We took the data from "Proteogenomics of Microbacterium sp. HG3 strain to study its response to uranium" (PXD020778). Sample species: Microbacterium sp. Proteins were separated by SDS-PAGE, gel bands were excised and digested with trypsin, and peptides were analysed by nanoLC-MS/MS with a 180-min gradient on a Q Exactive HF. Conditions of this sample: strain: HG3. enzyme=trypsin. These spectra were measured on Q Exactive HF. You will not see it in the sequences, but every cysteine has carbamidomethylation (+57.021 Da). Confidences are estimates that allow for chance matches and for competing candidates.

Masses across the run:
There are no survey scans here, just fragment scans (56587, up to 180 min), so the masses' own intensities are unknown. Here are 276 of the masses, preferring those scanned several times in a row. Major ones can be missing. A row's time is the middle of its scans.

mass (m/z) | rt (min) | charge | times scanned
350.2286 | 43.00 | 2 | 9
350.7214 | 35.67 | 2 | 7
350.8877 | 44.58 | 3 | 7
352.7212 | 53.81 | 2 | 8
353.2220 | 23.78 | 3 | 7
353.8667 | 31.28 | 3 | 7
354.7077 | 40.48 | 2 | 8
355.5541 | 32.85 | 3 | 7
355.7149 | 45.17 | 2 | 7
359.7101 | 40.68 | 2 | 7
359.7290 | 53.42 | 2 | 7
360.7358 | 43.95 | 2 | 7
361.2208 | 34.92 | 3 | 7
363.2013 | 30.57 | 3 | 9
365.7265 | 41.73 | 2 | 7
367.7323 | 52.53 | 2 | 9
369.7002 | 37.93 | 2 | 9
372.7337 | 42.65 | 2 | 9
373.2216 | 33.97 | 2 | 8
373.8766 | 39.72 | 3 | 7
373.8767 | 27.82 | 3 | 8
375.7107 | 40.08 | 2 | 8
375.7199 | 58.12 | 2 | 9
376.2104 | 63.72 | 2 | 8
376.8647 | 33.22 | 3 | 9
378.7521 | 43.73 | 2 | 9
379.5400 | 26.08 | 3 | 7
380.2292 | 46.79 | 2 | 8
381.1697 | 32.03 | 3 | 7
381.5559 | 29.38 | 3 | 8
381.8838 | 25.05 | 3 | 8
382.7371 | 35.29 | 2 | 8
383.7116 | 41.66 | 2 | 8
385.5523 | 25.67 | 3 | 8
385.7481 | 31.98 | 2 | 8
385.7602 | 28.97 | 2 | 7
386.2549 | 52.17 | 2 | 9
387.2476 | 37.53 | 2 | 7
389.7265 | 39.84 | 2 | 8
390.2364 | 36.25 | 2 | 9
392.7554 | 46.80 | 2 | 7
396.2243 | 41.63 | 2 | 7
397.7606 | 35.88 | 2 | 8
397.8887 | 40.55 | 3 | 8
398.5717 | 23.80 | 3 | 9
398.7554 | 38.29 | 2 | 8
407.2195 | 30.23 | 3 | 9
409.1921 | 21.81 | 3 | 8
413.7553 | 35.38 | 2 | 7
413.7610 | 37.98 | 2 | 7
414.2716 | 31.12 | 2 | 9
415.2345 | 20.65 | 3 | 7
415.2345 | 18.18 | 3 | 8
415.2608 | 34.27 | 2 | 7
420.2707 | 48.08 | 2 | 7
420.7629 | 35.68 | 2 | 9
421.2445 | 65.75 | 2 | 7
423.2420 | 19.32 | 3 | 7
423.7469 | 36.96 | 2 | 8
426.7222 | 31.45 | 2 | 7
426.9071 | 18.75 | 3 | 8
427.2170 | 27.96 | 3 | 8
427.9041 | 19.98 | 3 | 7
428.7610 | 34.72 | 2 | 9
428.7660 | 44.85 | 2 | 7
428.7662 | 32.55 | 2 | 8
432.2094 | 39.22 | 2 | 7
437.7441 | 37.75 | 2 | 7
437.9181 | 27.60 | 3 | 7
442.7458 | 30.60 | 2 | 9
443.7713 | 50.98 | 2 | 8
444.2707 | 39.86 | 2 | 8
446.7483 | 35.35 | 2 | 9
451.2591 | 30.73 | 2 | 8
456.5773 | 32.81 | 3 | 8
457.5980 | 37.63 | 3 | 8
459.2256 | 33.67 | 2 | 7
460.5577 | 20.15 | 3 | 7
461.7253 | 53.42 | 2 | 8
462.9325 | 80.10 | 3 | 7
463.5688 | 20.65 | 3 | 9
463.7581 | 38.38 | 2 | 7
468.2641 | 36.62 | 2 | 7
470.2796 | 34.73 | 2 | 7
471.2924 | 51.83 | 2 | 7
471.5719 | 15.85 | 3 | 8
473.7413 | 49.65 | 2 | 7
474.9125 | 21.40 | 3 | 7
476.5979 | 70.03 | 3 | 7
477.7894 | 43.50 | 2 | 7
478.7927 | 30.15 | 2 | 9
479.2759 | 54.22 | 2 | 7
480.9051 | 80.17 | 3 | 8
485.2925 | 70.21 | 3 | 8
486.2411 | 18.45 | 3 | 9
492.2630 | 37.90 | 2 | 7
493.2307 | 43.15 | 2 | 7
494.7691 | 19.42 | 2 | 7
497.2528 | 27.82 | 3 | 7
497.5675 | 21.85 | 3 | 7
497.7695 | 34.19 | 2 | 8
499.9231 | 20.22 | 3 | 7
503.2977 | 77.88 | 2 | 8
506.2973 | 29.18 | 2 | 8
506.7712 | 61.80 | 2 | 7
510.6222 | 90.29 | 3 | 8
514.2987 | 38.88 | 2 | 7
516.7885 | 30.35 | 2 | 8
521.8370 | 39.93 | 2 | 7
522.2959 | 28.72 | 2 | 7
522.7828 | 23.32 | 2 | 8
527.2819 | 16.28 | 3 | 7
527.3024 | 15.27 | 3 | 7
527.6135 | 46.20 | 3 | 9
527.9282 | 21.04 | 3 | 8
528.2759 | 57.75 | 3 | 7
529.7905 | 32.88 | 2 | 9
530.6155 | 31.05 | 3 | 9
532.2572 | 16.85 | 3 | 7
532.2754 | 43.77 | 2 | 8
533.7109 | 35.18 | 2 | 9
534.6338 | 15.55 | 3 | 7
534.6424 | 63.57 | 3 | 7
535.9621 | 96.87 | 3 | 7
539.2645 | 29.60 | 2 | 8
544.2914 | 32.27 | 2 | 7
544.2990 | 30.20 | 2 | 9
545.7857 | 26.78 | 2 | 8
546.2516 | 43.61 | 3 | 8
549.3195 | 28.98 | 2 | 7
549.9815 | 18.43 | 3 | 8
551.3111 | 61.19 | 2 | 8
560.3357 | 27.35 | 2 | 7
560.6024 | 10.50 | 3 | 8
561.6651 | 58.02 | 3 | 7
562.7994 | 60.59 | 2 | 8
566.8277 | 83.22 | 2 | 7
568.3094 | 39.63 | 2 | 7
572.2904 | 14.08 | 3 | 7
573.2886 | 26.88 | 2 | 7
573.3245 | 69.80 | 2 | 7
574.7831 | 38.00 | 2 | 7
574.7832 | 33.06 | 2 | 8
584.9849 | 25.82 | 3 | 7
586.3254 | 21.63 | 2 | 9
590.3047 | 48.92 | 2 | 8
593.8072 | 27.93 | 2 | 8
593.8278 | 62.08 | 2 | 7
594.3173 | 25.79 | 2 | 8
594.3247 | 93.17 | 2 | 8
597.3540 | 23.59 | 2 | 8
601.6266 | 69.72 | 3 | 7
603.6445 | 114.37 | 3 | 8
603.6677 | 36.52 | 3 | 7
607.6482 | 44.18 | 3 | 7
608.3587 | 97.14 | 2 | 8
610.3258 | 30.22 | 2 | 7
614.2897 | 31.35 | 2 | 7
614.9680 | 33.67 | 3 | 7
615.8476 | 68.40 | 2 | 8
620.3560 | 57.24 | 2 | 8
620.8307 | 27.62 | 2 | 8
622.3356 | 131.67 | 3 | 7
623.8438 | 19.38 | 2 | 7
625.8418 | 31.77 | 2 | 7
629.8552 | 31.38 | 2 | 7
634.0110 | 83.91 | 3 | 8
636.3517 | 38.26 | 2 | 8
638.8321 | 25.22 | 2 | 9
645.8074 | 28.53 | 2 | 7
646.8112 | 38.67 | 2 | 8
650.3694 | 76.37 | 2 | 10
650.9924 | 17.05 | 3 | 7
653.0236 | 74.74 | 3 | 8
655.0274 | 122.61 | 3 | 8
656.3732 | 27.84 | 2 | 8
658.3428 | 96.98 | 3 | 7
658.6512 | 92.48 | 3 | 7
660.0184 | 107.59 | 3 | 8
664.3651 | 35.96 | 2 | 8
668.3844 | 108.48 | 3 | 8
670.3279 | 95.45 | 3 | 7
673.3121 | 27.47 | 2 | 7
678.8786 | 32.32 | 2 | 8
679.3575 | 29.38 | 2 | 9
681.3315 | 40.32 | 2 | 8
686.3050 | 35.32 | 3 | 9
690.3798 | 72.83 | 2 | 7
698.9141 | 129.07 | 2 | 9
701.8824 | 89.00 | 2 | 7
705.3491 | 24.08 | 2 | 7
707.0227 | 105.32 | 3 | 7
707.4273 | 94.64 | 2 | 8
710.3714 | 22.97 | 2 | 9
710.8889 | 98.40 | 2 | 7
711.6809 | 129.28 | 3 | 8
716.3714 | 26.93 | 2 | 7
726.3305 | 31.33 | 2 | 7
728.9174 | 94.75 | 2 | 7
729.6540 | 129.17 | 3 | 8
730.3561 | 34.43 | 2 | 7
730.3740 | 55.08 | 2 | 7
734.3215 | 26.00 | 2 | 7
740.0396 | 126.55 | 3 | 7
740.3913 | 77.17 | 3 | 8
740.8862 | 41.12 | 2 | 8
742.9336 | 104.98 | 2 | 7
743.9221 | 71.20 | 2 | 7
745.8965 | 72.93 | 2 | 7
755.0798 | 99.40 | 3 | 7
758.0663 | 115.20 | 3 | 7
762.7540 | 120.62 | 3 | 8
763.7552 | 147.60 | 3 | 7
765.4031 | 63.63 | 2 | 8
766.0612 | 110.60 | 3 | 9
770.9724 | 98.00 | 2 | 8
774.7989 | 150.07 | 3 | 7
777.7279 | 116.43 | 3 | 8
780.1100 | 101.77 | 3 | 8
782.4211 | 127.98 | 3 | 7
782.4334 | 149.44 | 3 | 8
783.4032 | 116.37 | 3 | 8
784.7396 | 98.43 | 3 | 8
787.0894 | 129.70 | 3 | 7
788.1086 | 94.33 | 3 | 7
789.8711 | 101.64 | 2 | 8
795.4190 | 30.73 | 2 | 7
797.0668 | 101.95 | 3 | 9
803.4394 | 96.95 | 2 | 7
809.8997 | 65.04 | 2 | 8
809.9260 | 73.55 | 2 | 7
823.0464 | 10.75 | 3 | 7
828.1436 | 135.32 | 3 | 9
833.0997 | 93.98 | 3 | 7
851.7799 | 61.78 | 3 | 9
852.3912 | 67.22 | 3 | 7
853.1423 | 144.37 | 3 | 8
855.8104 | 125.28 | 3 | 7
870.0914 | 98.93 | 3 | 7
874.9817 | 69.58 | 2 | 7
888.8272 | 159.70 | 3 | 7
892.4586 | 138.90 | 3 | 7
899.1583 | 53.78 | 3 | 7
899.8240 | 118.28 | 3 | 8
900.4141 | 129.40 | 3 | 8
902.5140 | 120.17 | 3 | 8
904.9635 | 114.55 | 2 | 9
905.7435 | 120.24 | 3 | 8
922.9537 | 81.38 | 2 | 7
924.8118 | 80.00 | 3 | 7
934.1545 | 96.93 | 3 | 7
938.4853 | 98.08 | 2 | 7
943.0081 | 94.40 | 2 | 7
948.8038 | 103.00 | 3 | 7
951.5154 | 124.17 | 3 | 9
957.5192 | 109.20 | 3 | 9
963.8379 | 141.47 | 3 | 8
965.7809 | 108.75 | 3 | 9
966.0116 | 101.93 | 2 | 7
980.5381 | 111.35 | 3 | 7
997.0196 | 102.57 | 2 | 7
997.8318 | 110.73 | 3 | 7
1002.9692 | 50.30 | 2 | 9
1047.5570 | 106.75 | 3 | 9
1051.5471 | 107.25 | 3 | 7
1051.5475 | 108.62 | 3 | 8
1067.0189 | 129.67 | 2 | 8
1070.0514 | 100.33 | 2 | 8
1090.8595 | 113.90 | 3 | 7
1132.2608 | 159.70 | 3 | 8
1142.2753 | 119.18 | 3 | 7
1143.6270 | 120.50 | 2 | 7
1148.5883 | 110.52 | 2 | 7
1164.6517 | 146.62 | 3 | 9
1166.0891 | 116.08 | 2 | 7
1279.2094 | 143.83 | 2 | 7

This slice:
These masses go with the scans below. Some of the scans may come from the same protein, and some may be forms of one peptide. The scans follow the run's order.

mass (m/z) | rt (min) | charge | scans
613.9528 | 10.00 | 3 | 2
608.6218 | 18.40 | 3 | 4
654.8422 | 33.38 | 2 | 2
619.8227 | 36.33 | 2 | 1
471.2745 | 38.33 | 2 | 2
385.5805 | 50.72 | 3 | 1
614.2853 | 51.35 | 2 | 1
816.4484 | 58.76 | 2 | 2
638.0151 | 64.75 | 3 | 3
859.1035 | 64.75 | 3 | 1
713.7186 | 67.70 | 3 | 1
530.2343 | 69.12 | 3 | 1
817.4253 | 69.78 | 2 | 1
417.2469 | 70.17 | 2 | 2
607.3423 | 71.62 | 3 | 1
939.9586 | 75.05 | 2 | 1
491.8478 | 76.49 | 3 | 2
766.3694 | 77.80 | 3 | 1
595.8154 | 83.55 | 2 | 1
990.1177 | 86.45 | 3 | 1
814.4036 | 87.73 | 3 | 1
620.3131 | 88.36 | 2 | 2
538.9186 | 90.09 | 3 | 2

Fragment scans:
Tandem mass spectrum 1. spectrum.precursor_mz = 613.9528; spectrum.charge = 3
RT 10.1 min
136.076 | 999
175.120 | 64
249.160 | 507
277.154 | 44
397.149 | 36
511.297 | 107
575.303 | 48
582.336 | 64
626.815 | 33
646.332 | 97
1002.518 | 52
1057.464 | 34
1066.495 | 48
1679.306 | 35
Proposed peptide: YLDSGHTGPEHAGPVM[Oxidation]R
Conf.: fairly confident, 90%
Labelled peaks: y1 175.120, y5 575.303, y6 646.332, y10 1066.495, b2 277.154, b10 1057.464, y5-CH4SO 511.297, y6-CH4SO 582.336, y10-CH4SO 1002.518, a2 249.160, internal DSGH 397.149, Imm-Y 136.076

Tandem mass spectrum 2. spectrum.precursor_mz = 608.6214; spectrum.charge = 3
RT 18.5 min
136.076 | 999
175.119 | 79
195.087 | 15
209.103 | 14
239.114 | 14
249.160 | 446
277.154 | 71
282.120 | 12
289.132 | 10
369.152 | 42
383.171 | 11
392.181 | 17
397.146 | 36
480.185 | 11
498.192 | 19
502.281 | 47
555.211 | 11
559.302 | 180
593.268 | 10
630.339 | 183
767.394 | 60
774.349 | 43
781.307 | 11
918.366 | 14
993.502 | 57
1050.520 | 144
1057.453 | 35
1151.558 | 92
Against scan 1, the neutral mass is about 15.99 Da lighter. Shared peaks include scan 1's b2, b10 and y1. Moved by the same mass: that scan's y5 to 559.302, y6 to 630.339, y10 to 1050.520.
Proposed peptide: YLDSGHTGPEHAGPVMR
Conf.: confident, 99%
Labelled peaks: y1 175.119, y4 502.281, y5 559.302, y6 630.339, y7 767.394, y9 993.502, y10 1050.520, y11 1151.558, b2 277.154, b3 392.181, b7 774.349, b10 1057.453, y2-NH3 289.132, a2 249.160, internal GH 195.087, internal HA 209.103, internal HT 239.114, internal SGH 282.120, internal DSGH 397.146, Imm-Y 136.076

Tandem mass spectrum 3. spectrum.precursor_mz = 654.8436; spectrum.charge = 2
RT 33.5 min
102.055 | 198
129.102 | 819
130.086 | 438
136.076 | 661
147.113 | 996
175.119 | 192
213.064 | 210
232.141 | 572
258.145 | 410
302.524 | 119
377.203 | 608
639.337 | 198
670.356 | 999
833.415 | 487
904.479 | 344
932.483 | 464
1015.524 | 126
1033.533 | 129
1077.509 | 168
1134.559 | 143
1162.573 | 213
Proposed peptide: RGEVIDYVTEK
Conf.: confident, 99%
Source protein: DNA polymerase III subunit alpha (dnaE, A0AAJ5VDJ0, Microbacterium maritypicum)
Labelled peaks: y1 147.113, y3 377.203, y5 639.337, b6 670.356, b7 833.415, b8 932.483, b9 1033.533, b10 1162.573, y1-H2O 129.102, y1-NH3 130.086, y2-H2O 258.145, y10-H2O 1134.559, b9-H2O 1015.524, Imm-E 102.055, Imm-Y 136.076

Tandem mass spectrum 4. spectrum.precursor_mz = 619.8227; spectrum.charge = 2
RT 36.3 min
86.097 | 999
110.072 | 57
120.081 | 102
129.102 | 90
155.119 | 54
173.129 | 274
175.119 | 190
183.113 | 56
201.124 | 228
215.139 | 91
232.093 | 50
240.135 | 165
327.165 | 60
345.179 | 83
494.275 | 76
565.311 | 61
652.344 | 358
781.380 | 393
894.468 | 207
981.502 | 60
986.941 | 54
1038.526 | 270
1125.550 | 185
Proposed peptide: LSGSLESAGYVR
Conf.: confident, 99%
Source protein: tRNA-2-methylthio-N(6)-dimethylallyladenosine synthase (miaB, A0AAD3X4Y9, Microbacterium maritypicum)
Labelled peaks: y1 175.119, y4 494.275, y5 565.311, y6 652.344, y7 781.380, y8 894.468, y9 981.502, y10 1038.526, y11 1125.550, b2 201.124, b4 345.179, b2-H2O 183.113, b3-H2O 240.135, b4-H2O 327.165, a2 173.129, internal SGS 232.093, Imm-L/I 86.097

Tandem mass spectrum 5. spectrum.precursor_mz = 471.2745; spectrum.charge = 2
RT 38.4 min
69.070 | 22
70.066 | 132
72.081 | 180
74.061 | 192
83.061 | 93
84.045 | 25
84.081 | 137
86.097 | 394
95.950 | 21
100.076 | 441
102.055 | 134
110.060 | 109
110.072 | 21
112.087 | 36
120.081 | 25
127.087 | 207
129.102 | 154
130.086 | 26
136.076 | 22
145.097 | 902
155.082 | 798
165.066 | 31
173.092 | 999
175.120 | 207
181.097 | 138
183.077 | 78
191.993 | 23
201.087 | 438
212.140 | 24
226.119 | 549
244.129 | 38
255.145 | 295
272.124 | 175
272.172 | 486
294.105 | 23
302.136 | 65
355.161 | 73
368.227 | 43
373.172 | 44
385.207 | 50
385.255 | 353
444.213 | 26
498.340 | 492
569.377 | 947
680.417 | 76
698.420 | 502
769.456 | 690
Proposed peptide: ATAEALLPR
Conf.: confident, 99%
Labelled peaks: y1 175.120, y2 272.172, y3 385.255, y4 498.340, y5 569.377, y6 698.420, y7 769.456, b2 173.092, b3 244.129, b4 373.172, b5 444.213, y2-NH3 255.145, y3-NH3 368.227, b2-H2O 155.082, b3-H2O 226.119, b4-H2O 355.161, a2 145.097, internal AE-H2O 183.077, internal AE 201.087, internal AEA 272.124, internal TAE 302.136, internal AEAL 385.207, Imm-P 70.066, Imm-T 74.061, Imm-E-H2O 84.045, Imm-L/I 86.097, Imm-E 102.055, Imm-R-NH3 112.087

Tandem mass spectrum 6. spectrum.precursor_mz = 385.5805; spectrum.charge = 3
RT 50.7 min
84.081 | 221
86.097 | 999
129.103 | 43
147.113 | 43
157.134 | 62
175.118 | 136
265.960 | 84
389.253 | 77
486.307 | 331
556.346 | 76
Proposed peptide: KAVSLGLPTLR
Conf.: fairly confident, 90%
Source protein: tRNA-2-methylthio-N(6)-dimethylallyladenosine synthase (miaB, A0AAD3X4Y9, Microbacterium maritypicum)
Labelled peaks: y1 175.118, y3 389.253, y4 486.307, b6 556.346, Imm-K-NH3 84.081, Imm-L/I 86.097

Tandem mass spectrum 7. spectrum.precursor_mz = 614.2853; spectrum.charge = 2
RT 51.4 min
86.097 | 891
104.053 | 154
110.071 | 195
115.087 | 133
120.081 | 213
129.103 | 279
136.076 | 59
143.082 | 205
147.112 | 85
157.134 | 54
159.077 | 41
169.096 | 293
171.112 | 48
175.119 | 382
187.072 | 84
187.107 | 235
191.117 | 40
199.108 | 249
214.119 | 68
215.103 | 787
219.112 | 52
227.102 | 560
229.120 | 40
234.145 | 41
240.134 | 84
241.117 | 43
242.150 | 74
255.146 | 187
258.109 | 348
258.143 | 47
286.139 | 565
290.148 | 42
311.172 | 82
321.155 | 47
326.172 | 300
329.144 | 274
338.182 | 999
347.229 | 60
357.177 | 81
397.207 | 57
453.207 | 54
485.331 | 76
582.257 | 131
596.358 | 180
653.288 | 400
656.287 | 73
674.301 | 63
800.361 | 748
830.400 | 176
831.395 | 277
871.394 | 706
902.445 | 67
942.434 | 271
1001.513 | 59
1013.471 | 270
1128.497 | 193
Proposed peptide: VDAAAFAEDYR
Conf.: confident, 99%
Labelled peaks: y1 175.119, y2 338.182, y3 453.207, y4 582.257, y5 653.288, y6 800.361, y7 871.394, y8 942.434, y9 1013.471, y10 1128.497, b2 215.103, b3 286.139, b4 357.177, y2-NH3 321.155, a2 187.107, a3 258.143, internal AA-CO 115.087, internal AA 143.082, internal DA-CO 159.077, internal DA 187.072, internal AF-CO 191.117, internal AAA 214.119, internal AF 219.112, internal DAA 258.109, internal AAF 290.148, internal DAAA 329.144, Imm-F 120.081, Imm-Y 136.076

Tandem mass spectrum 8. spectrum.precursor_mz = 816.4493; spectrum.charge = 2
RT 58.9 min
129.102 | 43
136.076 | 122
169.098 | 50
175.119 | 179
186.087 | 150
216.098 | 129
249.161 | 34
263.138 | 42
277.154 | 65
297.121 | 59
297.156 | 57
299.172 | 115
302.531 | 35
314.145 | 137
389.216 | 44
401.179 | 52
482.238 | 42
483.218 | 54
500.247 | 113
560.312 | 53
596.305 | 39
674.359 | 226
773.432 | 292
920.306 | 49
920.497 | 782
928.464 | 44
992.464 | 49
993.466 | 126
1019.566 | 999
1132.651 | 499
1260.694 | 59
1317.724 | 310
Proposed peptide: VSQGQIVFVNSGAGLR
Conf.: confident, 99%
Labelled peaks: y1 175.119, y6 560.312, y7 674.359, y8 773.432, y9 920.497, y10 1019.566, y11 1132.651, y13 1317.724, b5 500.247, b2-H2O 169.098, b3-H2O 297.156, b5-H2O 482.238, b5-NH3 483.218, b6-NH3 596.305, internal QG 186.087, internal SQ 216.098, internal GQI 299.172, internal QGQ 314.145, internal SQGQ 401.179

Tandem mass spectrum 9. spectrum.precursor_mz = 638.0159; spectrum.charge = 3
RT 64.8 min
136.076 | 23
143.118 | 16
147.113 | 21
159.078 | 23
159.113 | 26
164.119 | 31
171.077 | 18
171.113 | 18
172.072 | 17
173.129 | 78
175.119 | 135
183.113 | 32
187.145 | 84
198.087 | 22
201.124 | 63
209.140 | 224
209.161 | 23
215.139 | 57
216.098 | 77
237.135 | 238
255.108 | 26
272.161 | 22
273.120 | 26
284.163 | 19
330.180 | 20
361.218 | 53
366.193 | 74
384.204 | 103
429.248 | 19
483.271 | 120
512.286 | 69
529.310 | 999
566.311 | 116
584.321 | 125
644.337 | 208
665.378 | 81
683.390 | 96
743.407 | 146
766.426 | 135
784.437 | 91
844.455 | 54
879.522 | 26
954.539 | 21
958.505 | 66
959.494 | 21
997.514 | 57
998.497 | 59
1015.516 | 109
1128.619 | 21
Proposed peptide: HVFVTVTLGNTVDPASVR
Conf.: confident, 99%
Labelled peaks: y1 175.119, y3 361.218, y5 529.310, y6 644.337, y7 743.407, y8 844.455, y9 958.505, y10 1015.516, b2 237.135, b3 384.204, b4 483.271, b5 584.321, b6 683.390, b7 784.437, b9 954.539, y5-NH3 512.286, y10-H2O 997.514, y10-NH3 998.497, b3-H2O 366.193, b5-H2O 566.311, b6-H2O 665.378, b7-H2O 766.426, a2 209.140, internal LG-CO 143.118, internal AS 159.078, internal LG 171.113, internal GN 172.072, internal VT-CO 173.129, internal VT-H2O 183.113, internal TL-CO 187.145, internal NT-H2O 198.087, internal VT 201.124, internal TL 215.139, internal NT 216.098, internal GNT-H2O 255.108, internal TLG 272.161, internal GNT 273.120

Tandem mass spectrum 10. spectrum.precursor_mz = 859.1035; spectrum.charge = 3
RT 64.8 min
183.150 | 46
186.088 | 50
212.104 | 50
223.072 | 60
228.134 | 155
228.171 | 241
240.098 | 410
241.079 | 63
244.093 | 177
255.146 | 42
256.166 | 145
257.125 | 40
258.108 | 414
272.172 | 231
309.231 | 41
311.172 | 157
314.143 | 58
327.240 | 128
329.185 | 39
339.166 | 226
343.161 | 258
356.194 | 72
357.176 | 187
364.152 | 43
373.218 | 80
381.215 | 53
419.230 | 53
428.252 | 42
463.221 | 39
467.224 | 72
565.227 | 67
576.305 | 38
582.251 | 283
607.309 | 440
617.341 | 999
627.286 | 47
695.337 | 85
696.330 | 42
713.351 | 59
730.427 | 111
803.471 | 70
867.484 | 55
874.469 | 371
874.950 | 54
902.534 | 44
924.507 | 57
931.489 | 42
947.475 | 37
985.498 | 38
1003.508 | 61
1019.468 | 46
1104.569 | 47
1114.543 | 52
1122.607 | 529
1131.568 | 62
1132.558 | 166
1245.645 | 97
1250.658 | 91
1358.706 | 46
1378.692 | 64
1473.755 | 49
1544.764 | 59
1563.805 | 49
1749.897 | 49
Proposed peptide: EQVQDIIGQGQQQPTGHIPFTPR via the M+1 peak
Conf.: fairly confident, 90%
Source protein: ATP-dependent Clp protease ATP-binding subunit (PWF71_14845, A0AAJ5VA97, Microbacterium maritypicum)
Labelled peaks: y2 272.172, y3 373.218, y5 617.341, y6 730.427, y7 867.484, y8 924.507, y10 1122.607, y11 1250.658, y14 1563.805, y16^2+ 874.950, y17^2+ 931.489, b2 258.108, b3 357.176, b6 713.351, y2-NH3 255.146, y3-NH3 356.194, b2-H2O 240.098, b2-NH3 241.079, b3-H2O 339.166, b4-H2O 467.224, b5-H2O 582.251, b6-H2O 695.337, a3 329.185, internal GQ 186.088, internal QV 228.134, internal QD 244.093, internal QQ 257.125, internal VQD 343.161

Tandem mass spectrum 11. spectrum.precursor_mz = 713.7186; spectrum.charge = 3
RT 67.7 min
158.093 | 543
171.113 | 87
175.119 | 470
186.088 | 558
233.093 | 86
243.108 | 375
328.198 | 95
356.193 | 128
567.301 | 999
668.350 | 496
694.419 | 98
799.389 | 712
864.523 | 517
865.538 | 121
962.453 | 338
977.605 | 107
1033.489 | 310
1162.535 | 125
Proposed peptide: NAGIKPIIGLEAYMTPGTHR
Conf.: confident, 99%
Source protein: a variant or close relative of DNA polymerase III subunit alpha (dnaE, A0AAJ5VDJ0, Microbacterium maritypicum)
Labelled peaks: y1 175.119, y5 567.301, y6 668.350, y7 799.389, y8 962.453, y9 1033.489, y10 1162.535, b2 186.088, b3 243.108, b4 356.193, b7 694.419, a2 158.093, a4 328.198, internal GI 171.113

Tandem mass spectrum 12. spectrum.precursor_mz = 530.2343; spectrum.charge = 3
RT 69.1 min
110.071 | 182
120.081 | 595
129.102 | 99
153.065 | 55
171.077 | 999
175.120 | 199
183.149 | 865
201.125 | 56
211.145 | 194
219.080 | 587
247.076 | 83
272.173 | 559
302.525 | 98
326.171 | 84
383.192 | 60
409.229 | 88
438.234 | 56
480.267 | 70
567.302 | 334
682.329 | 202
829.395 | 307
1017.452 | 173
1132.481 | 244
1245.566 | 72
Proposed peptide: DMPLDGMFDSAHPR
Conf.: confident, 99%
Source protein: DNA polymerase III subunit alpha (dnaE, A0AAJ5VDJ0, Microbacterium maritypicum)
Labelled peaks: y1 175.120, y2 272.173, y3 409.229, y4 480.267, y5 567.302, y6 682.329, y7 829.395, y9 1017.452, y10 1132.481, y11 1245.566, b2 247.076, a2 219.080, internal PL-CO 183.149, internal PL 211.145, internal PLD 326.171, internal PLDG 383.192, Imm-H 110.071, Imm-F 120.081

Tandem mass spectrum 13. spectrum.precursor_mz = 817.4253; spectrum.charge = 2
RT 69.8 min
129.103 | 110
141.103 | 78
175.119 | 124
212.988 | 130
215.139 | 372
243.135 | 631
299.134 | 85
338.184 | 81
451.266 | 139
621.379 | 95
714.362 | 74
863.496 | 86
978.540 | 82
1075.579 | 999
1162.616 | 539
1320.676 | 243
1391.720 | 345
Proposed peptide: IEAGTSPDEIAVLYR
Conf.: confident, 99%
Labelled peaks: y1 175.119, y2 338.184, y3 451.266, y5 621.379, y7 863.496, y8 978.540, y9 1075.579, y10 1162.616, y12 1320.676, y13 1391.720, b2 243.135, a2 215.139

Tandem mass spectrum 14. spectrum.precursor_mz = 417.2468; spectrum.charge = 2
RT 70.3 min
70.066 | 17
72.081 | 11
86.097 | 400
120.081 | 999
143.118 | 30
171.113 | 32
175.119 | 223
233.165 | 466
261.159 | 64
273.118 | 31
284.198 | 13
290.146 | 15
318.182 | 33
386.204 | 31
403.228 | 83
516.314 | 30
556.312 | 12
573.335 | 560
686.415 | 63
Proposed peptide: FLGILDR
Conf.: confident, 99%
Source protein: tRNA-2-methylthio-N(6)-dimethylallyladenosine synthase (miaB, A0AAD3X4Y9, Microbacterium maritypicum)
Labelled peaks: y1 175.119, y2 290.146, y3 403.228, y4 516.314, y5 573.335, y6 686.415, b2 261.159, b3 318.182, y2-NH3 273.118, y3-NH3 386.204, y5-NH3 556.312, a2 233.165, internal LG-CO 143.118, internal LG 171.113, internal LGI 284.198, Imm-L/I 86.097, Imm-F 120.081

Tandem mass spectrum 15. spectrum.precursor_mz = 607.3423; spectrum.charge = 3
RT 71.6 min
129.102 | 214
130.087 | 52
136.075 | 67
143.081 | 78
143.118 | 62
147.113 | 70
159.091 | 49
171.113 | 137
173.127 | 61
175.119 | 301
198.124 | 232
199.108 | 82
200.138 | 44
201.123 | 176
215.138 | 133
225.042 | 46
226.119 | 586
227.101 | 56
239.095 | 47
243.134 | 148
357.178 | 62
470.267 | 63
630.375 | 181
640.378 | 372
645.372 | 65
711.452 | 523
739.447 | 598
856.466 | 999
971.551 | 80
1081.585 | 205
Proposed peptide: RLAELGVPQPEWAVVR
Conf.: fairly confident, 90%
Labelled peaks: y1 175.119, y5 630.375, y7 856.466, y9 1081.585, b4 470.267, b6 640.378, b7 739.447, a7 711.452, internal LG-CO 143.118, internal LG 171.113, internal PQ-CO 198.124, internal PE-CO 199.108, internal EL-CO 215.138, internal PQ 226.119, internal PE 227.101, internal EL 243.134, Imm-W 159.091

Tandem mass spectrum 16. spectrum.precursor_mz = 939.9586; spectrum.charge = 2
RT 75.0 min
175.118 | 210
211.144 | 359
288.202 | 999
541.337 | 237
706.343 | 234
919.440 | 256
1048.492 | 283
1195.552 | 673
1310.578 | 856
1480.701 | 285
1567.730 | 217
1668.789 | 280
Proposed peptide: LPTSGIDFENVSESDLR
Conf.: confident, 99%
Labelled peaks: y1 175.118, y2 288.202, y6 706.343, y8 919.440, y9 1048.492, y10 1195.552, y11 1310.578, y13 1480.701, y14 1567.730, y15 1668.789, b2 211.144

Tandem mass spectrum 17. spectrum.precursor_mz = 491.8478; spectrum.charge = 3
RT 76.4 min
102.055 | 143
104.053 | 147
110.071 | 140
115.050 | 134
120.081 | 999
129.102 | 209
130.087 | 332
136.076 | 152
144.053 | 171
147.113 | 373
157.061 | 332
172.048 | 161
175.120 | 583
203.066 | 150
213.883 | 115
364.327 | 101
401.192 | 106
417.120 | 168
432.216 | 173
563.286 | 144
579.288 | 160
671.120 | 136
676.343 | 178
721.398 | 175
Proposed peptide: no peptide assigned

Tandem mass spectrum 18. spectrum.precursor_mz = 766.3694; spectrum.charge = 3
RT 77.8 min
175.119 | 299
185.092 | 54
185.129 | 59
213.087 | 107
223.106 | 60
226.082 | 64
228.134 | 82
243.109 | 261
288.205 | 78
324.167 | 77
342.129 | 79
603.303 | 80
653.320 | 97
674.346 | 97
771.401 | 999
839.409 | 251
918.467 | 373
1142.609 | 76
Proposed peptide: SVHLTDWPDEAQFPAADEIR
Conf.: fairly confident, 90%
Labelled peaks: y1 175.119, y2 288.205, y5 603.303, y6 674.346, y7 771.401, y8 918.467, b3 324.167, b6 653.320, b7 839.409, internal PD-CO 185.092, internal PD 213.087, internal PDE 342.129

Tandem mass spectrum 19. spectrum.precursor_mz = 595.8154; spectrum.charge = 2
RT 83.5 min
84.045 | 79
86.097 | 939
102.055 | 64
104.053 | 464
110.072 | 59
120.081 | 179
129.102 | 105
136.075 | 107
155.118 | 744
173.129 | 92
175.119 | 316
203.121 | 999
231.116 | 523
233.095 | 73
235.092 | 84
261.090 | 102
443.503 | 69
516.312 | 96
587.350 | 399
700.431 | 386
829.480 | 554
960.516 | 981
Proposed peptide: VMMELAEVLR
Conf.: confident, 99%
Source protein: DNA polymerase III subunit alpha (dnaE, A0AAJ5VDJ0, Microbacterium maritypicum)
Labelled peaks: y1 175.119, y4 516.312, y5 587.350, y6 700.431, y7 829.480, y8 960.516, b2 231.116, a2 203.121, internal ME-CO 233.095, internal ME 261.090, Imm-E-H2O 84.045, Imm-L/I 86.097, Imm-E 102.055, Imm-M 104.053

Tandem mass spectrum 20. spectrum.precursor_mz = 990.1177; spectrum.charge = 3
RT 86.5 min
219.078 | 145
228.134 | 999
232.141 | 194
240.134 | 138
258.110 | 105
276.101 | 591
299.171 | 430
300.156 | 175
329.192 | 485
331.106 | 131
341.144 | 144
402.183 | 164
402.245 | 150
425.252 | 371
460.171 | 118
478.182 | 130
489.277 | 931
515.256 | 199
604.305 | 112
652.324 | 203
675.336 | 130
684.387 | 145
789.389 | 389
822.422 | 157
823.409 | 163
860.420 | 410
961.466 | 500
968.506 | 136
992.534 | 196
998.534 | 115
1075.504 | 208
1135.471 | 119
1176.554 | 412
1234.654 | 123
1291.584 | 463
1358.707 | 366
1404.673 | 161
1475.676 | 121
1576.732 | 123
Proposed peptide: unassigned

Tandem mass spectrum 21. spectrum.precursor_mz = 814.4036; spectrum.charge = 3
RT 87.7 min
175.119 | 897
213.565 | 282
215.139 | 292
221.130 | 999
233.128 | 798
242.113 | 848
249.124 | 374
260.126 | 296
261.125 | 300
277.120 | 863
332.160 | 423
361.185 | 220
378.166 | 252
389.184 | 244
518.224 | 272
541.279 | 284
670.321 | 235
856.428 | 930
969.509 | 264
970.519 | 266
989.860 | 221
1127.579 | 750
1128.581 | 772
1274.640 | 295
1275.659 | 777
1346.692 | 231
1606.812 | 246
Proposed peptide: not identified

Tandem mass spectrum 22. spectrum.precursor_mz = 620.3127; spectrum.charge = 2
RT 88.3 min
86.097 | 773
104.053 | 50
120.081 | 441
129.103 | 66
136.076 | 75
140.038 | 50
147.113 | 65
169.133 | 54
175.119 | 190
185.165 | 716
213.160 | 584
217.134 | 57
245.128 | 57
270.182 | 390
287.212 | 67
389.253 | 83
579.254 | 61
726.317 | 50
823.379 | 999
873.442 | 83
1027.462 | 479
Proposed peptide: VLGFPFSMGER
Conf.: confident, 99%
Source protein: DNA polymerase III subunit alpha (dnaE, A0AAJ5VDJ0, Microbacterium maritypicum)
Labelled peaks: y1 175.119, y5 579.254, y6 726.317, y7 823.379, y9 1027.462, b2 213.160, b3 270.182, a2 185.165, internal FP-CO 217.134, internal FP 245.128, Imm-L/I 86.097, Imm-M 104.053, Imm-F 120.081

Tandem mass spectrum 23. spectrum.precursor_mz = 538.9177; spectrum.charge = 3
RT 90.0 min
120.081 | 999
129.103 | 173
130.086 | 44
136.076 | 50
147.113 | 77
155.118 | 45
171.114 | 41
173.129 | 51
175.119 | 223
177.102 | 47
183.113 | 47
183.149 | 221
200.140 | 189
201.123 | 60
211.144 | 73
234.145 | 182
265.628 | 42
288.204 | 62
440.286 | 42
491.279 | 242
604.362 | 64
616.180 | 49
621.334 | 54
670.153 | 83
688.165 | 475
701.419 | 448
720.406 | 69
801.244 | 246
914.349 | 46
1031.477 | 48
Proposed peptide: unassigned

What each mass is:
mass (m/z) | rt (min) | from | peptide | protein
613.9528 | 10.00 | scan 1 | YLDSGHTGPEHAGPVM[Oxidation]R | -
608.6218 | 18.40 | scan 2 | YLDSGHTGPEHAGPVMR | -
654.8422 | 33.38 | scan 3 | RGEVIDYVTEK | dnaE
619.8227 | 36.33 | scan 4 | LSGSLESAGYVR | miaB
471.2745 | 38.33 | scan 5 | ATAEALLPR | -
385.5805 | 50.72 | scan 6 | KAVSLGLPTLR | miaB
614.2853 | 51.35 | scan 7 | VDAAAFAEDYR | -
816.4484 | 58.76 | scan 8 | VSQGQIVFVNSGAGLR | -
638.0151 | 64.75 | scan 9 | HVFVTVTLGNTVDPASVR | -
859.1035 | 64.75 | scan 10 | EQVQDIIGQGQQQPTGHIPFTPR via the M+1 peak | ATP-dependent Clp protease ATP-binding subunit (A0AAJ5VA97)
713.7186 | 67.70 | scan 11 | NAGIKPIIGLEAYMTPGTHR | a variant or close relative of dnaE
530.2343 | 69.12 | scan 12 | DMPLDGMFDSAHPR | dnaE
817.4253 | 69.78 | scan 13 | IEAGTSPDEIAVLYR | -
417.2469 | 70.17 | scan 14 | FLGILDR | miaB
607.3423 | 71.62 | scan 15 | RLAELGVPQPEWAVVR | -
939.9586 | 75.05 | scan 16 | LPTSGIDFENVSESDLR | -
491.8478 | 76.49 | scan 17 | no label | -
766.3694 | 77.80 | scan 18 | SVHLTDWPDEAQFPAADEIR | -
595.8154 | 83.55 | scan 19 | VMMELAEVLR | dnaE
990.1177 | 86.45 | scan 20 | no label | -
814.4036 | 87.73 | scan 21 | no label | -
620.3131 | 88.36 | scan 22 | VLGFPFSMGER | dnaE
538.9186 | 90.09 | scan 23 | no label | -

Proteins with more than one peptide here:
- Scans 3, 11, 12, 19 and 22: 5 peptides of DNA polymerase III subunit alpha (dnaE, A0AAJ5VDJ0, Microbacterium maritypicum) or of its close relatives.
- Scans 4, 6 and 14: 3 peptides of tRNA-2-methylthio-N(6)-dimethylallyladenosine synthase (miaB, A0AAD3X4Y9, Microbacterium maritypicum). These scans cover residues 44-55, 305-311 and 502-512 of its 515 residues.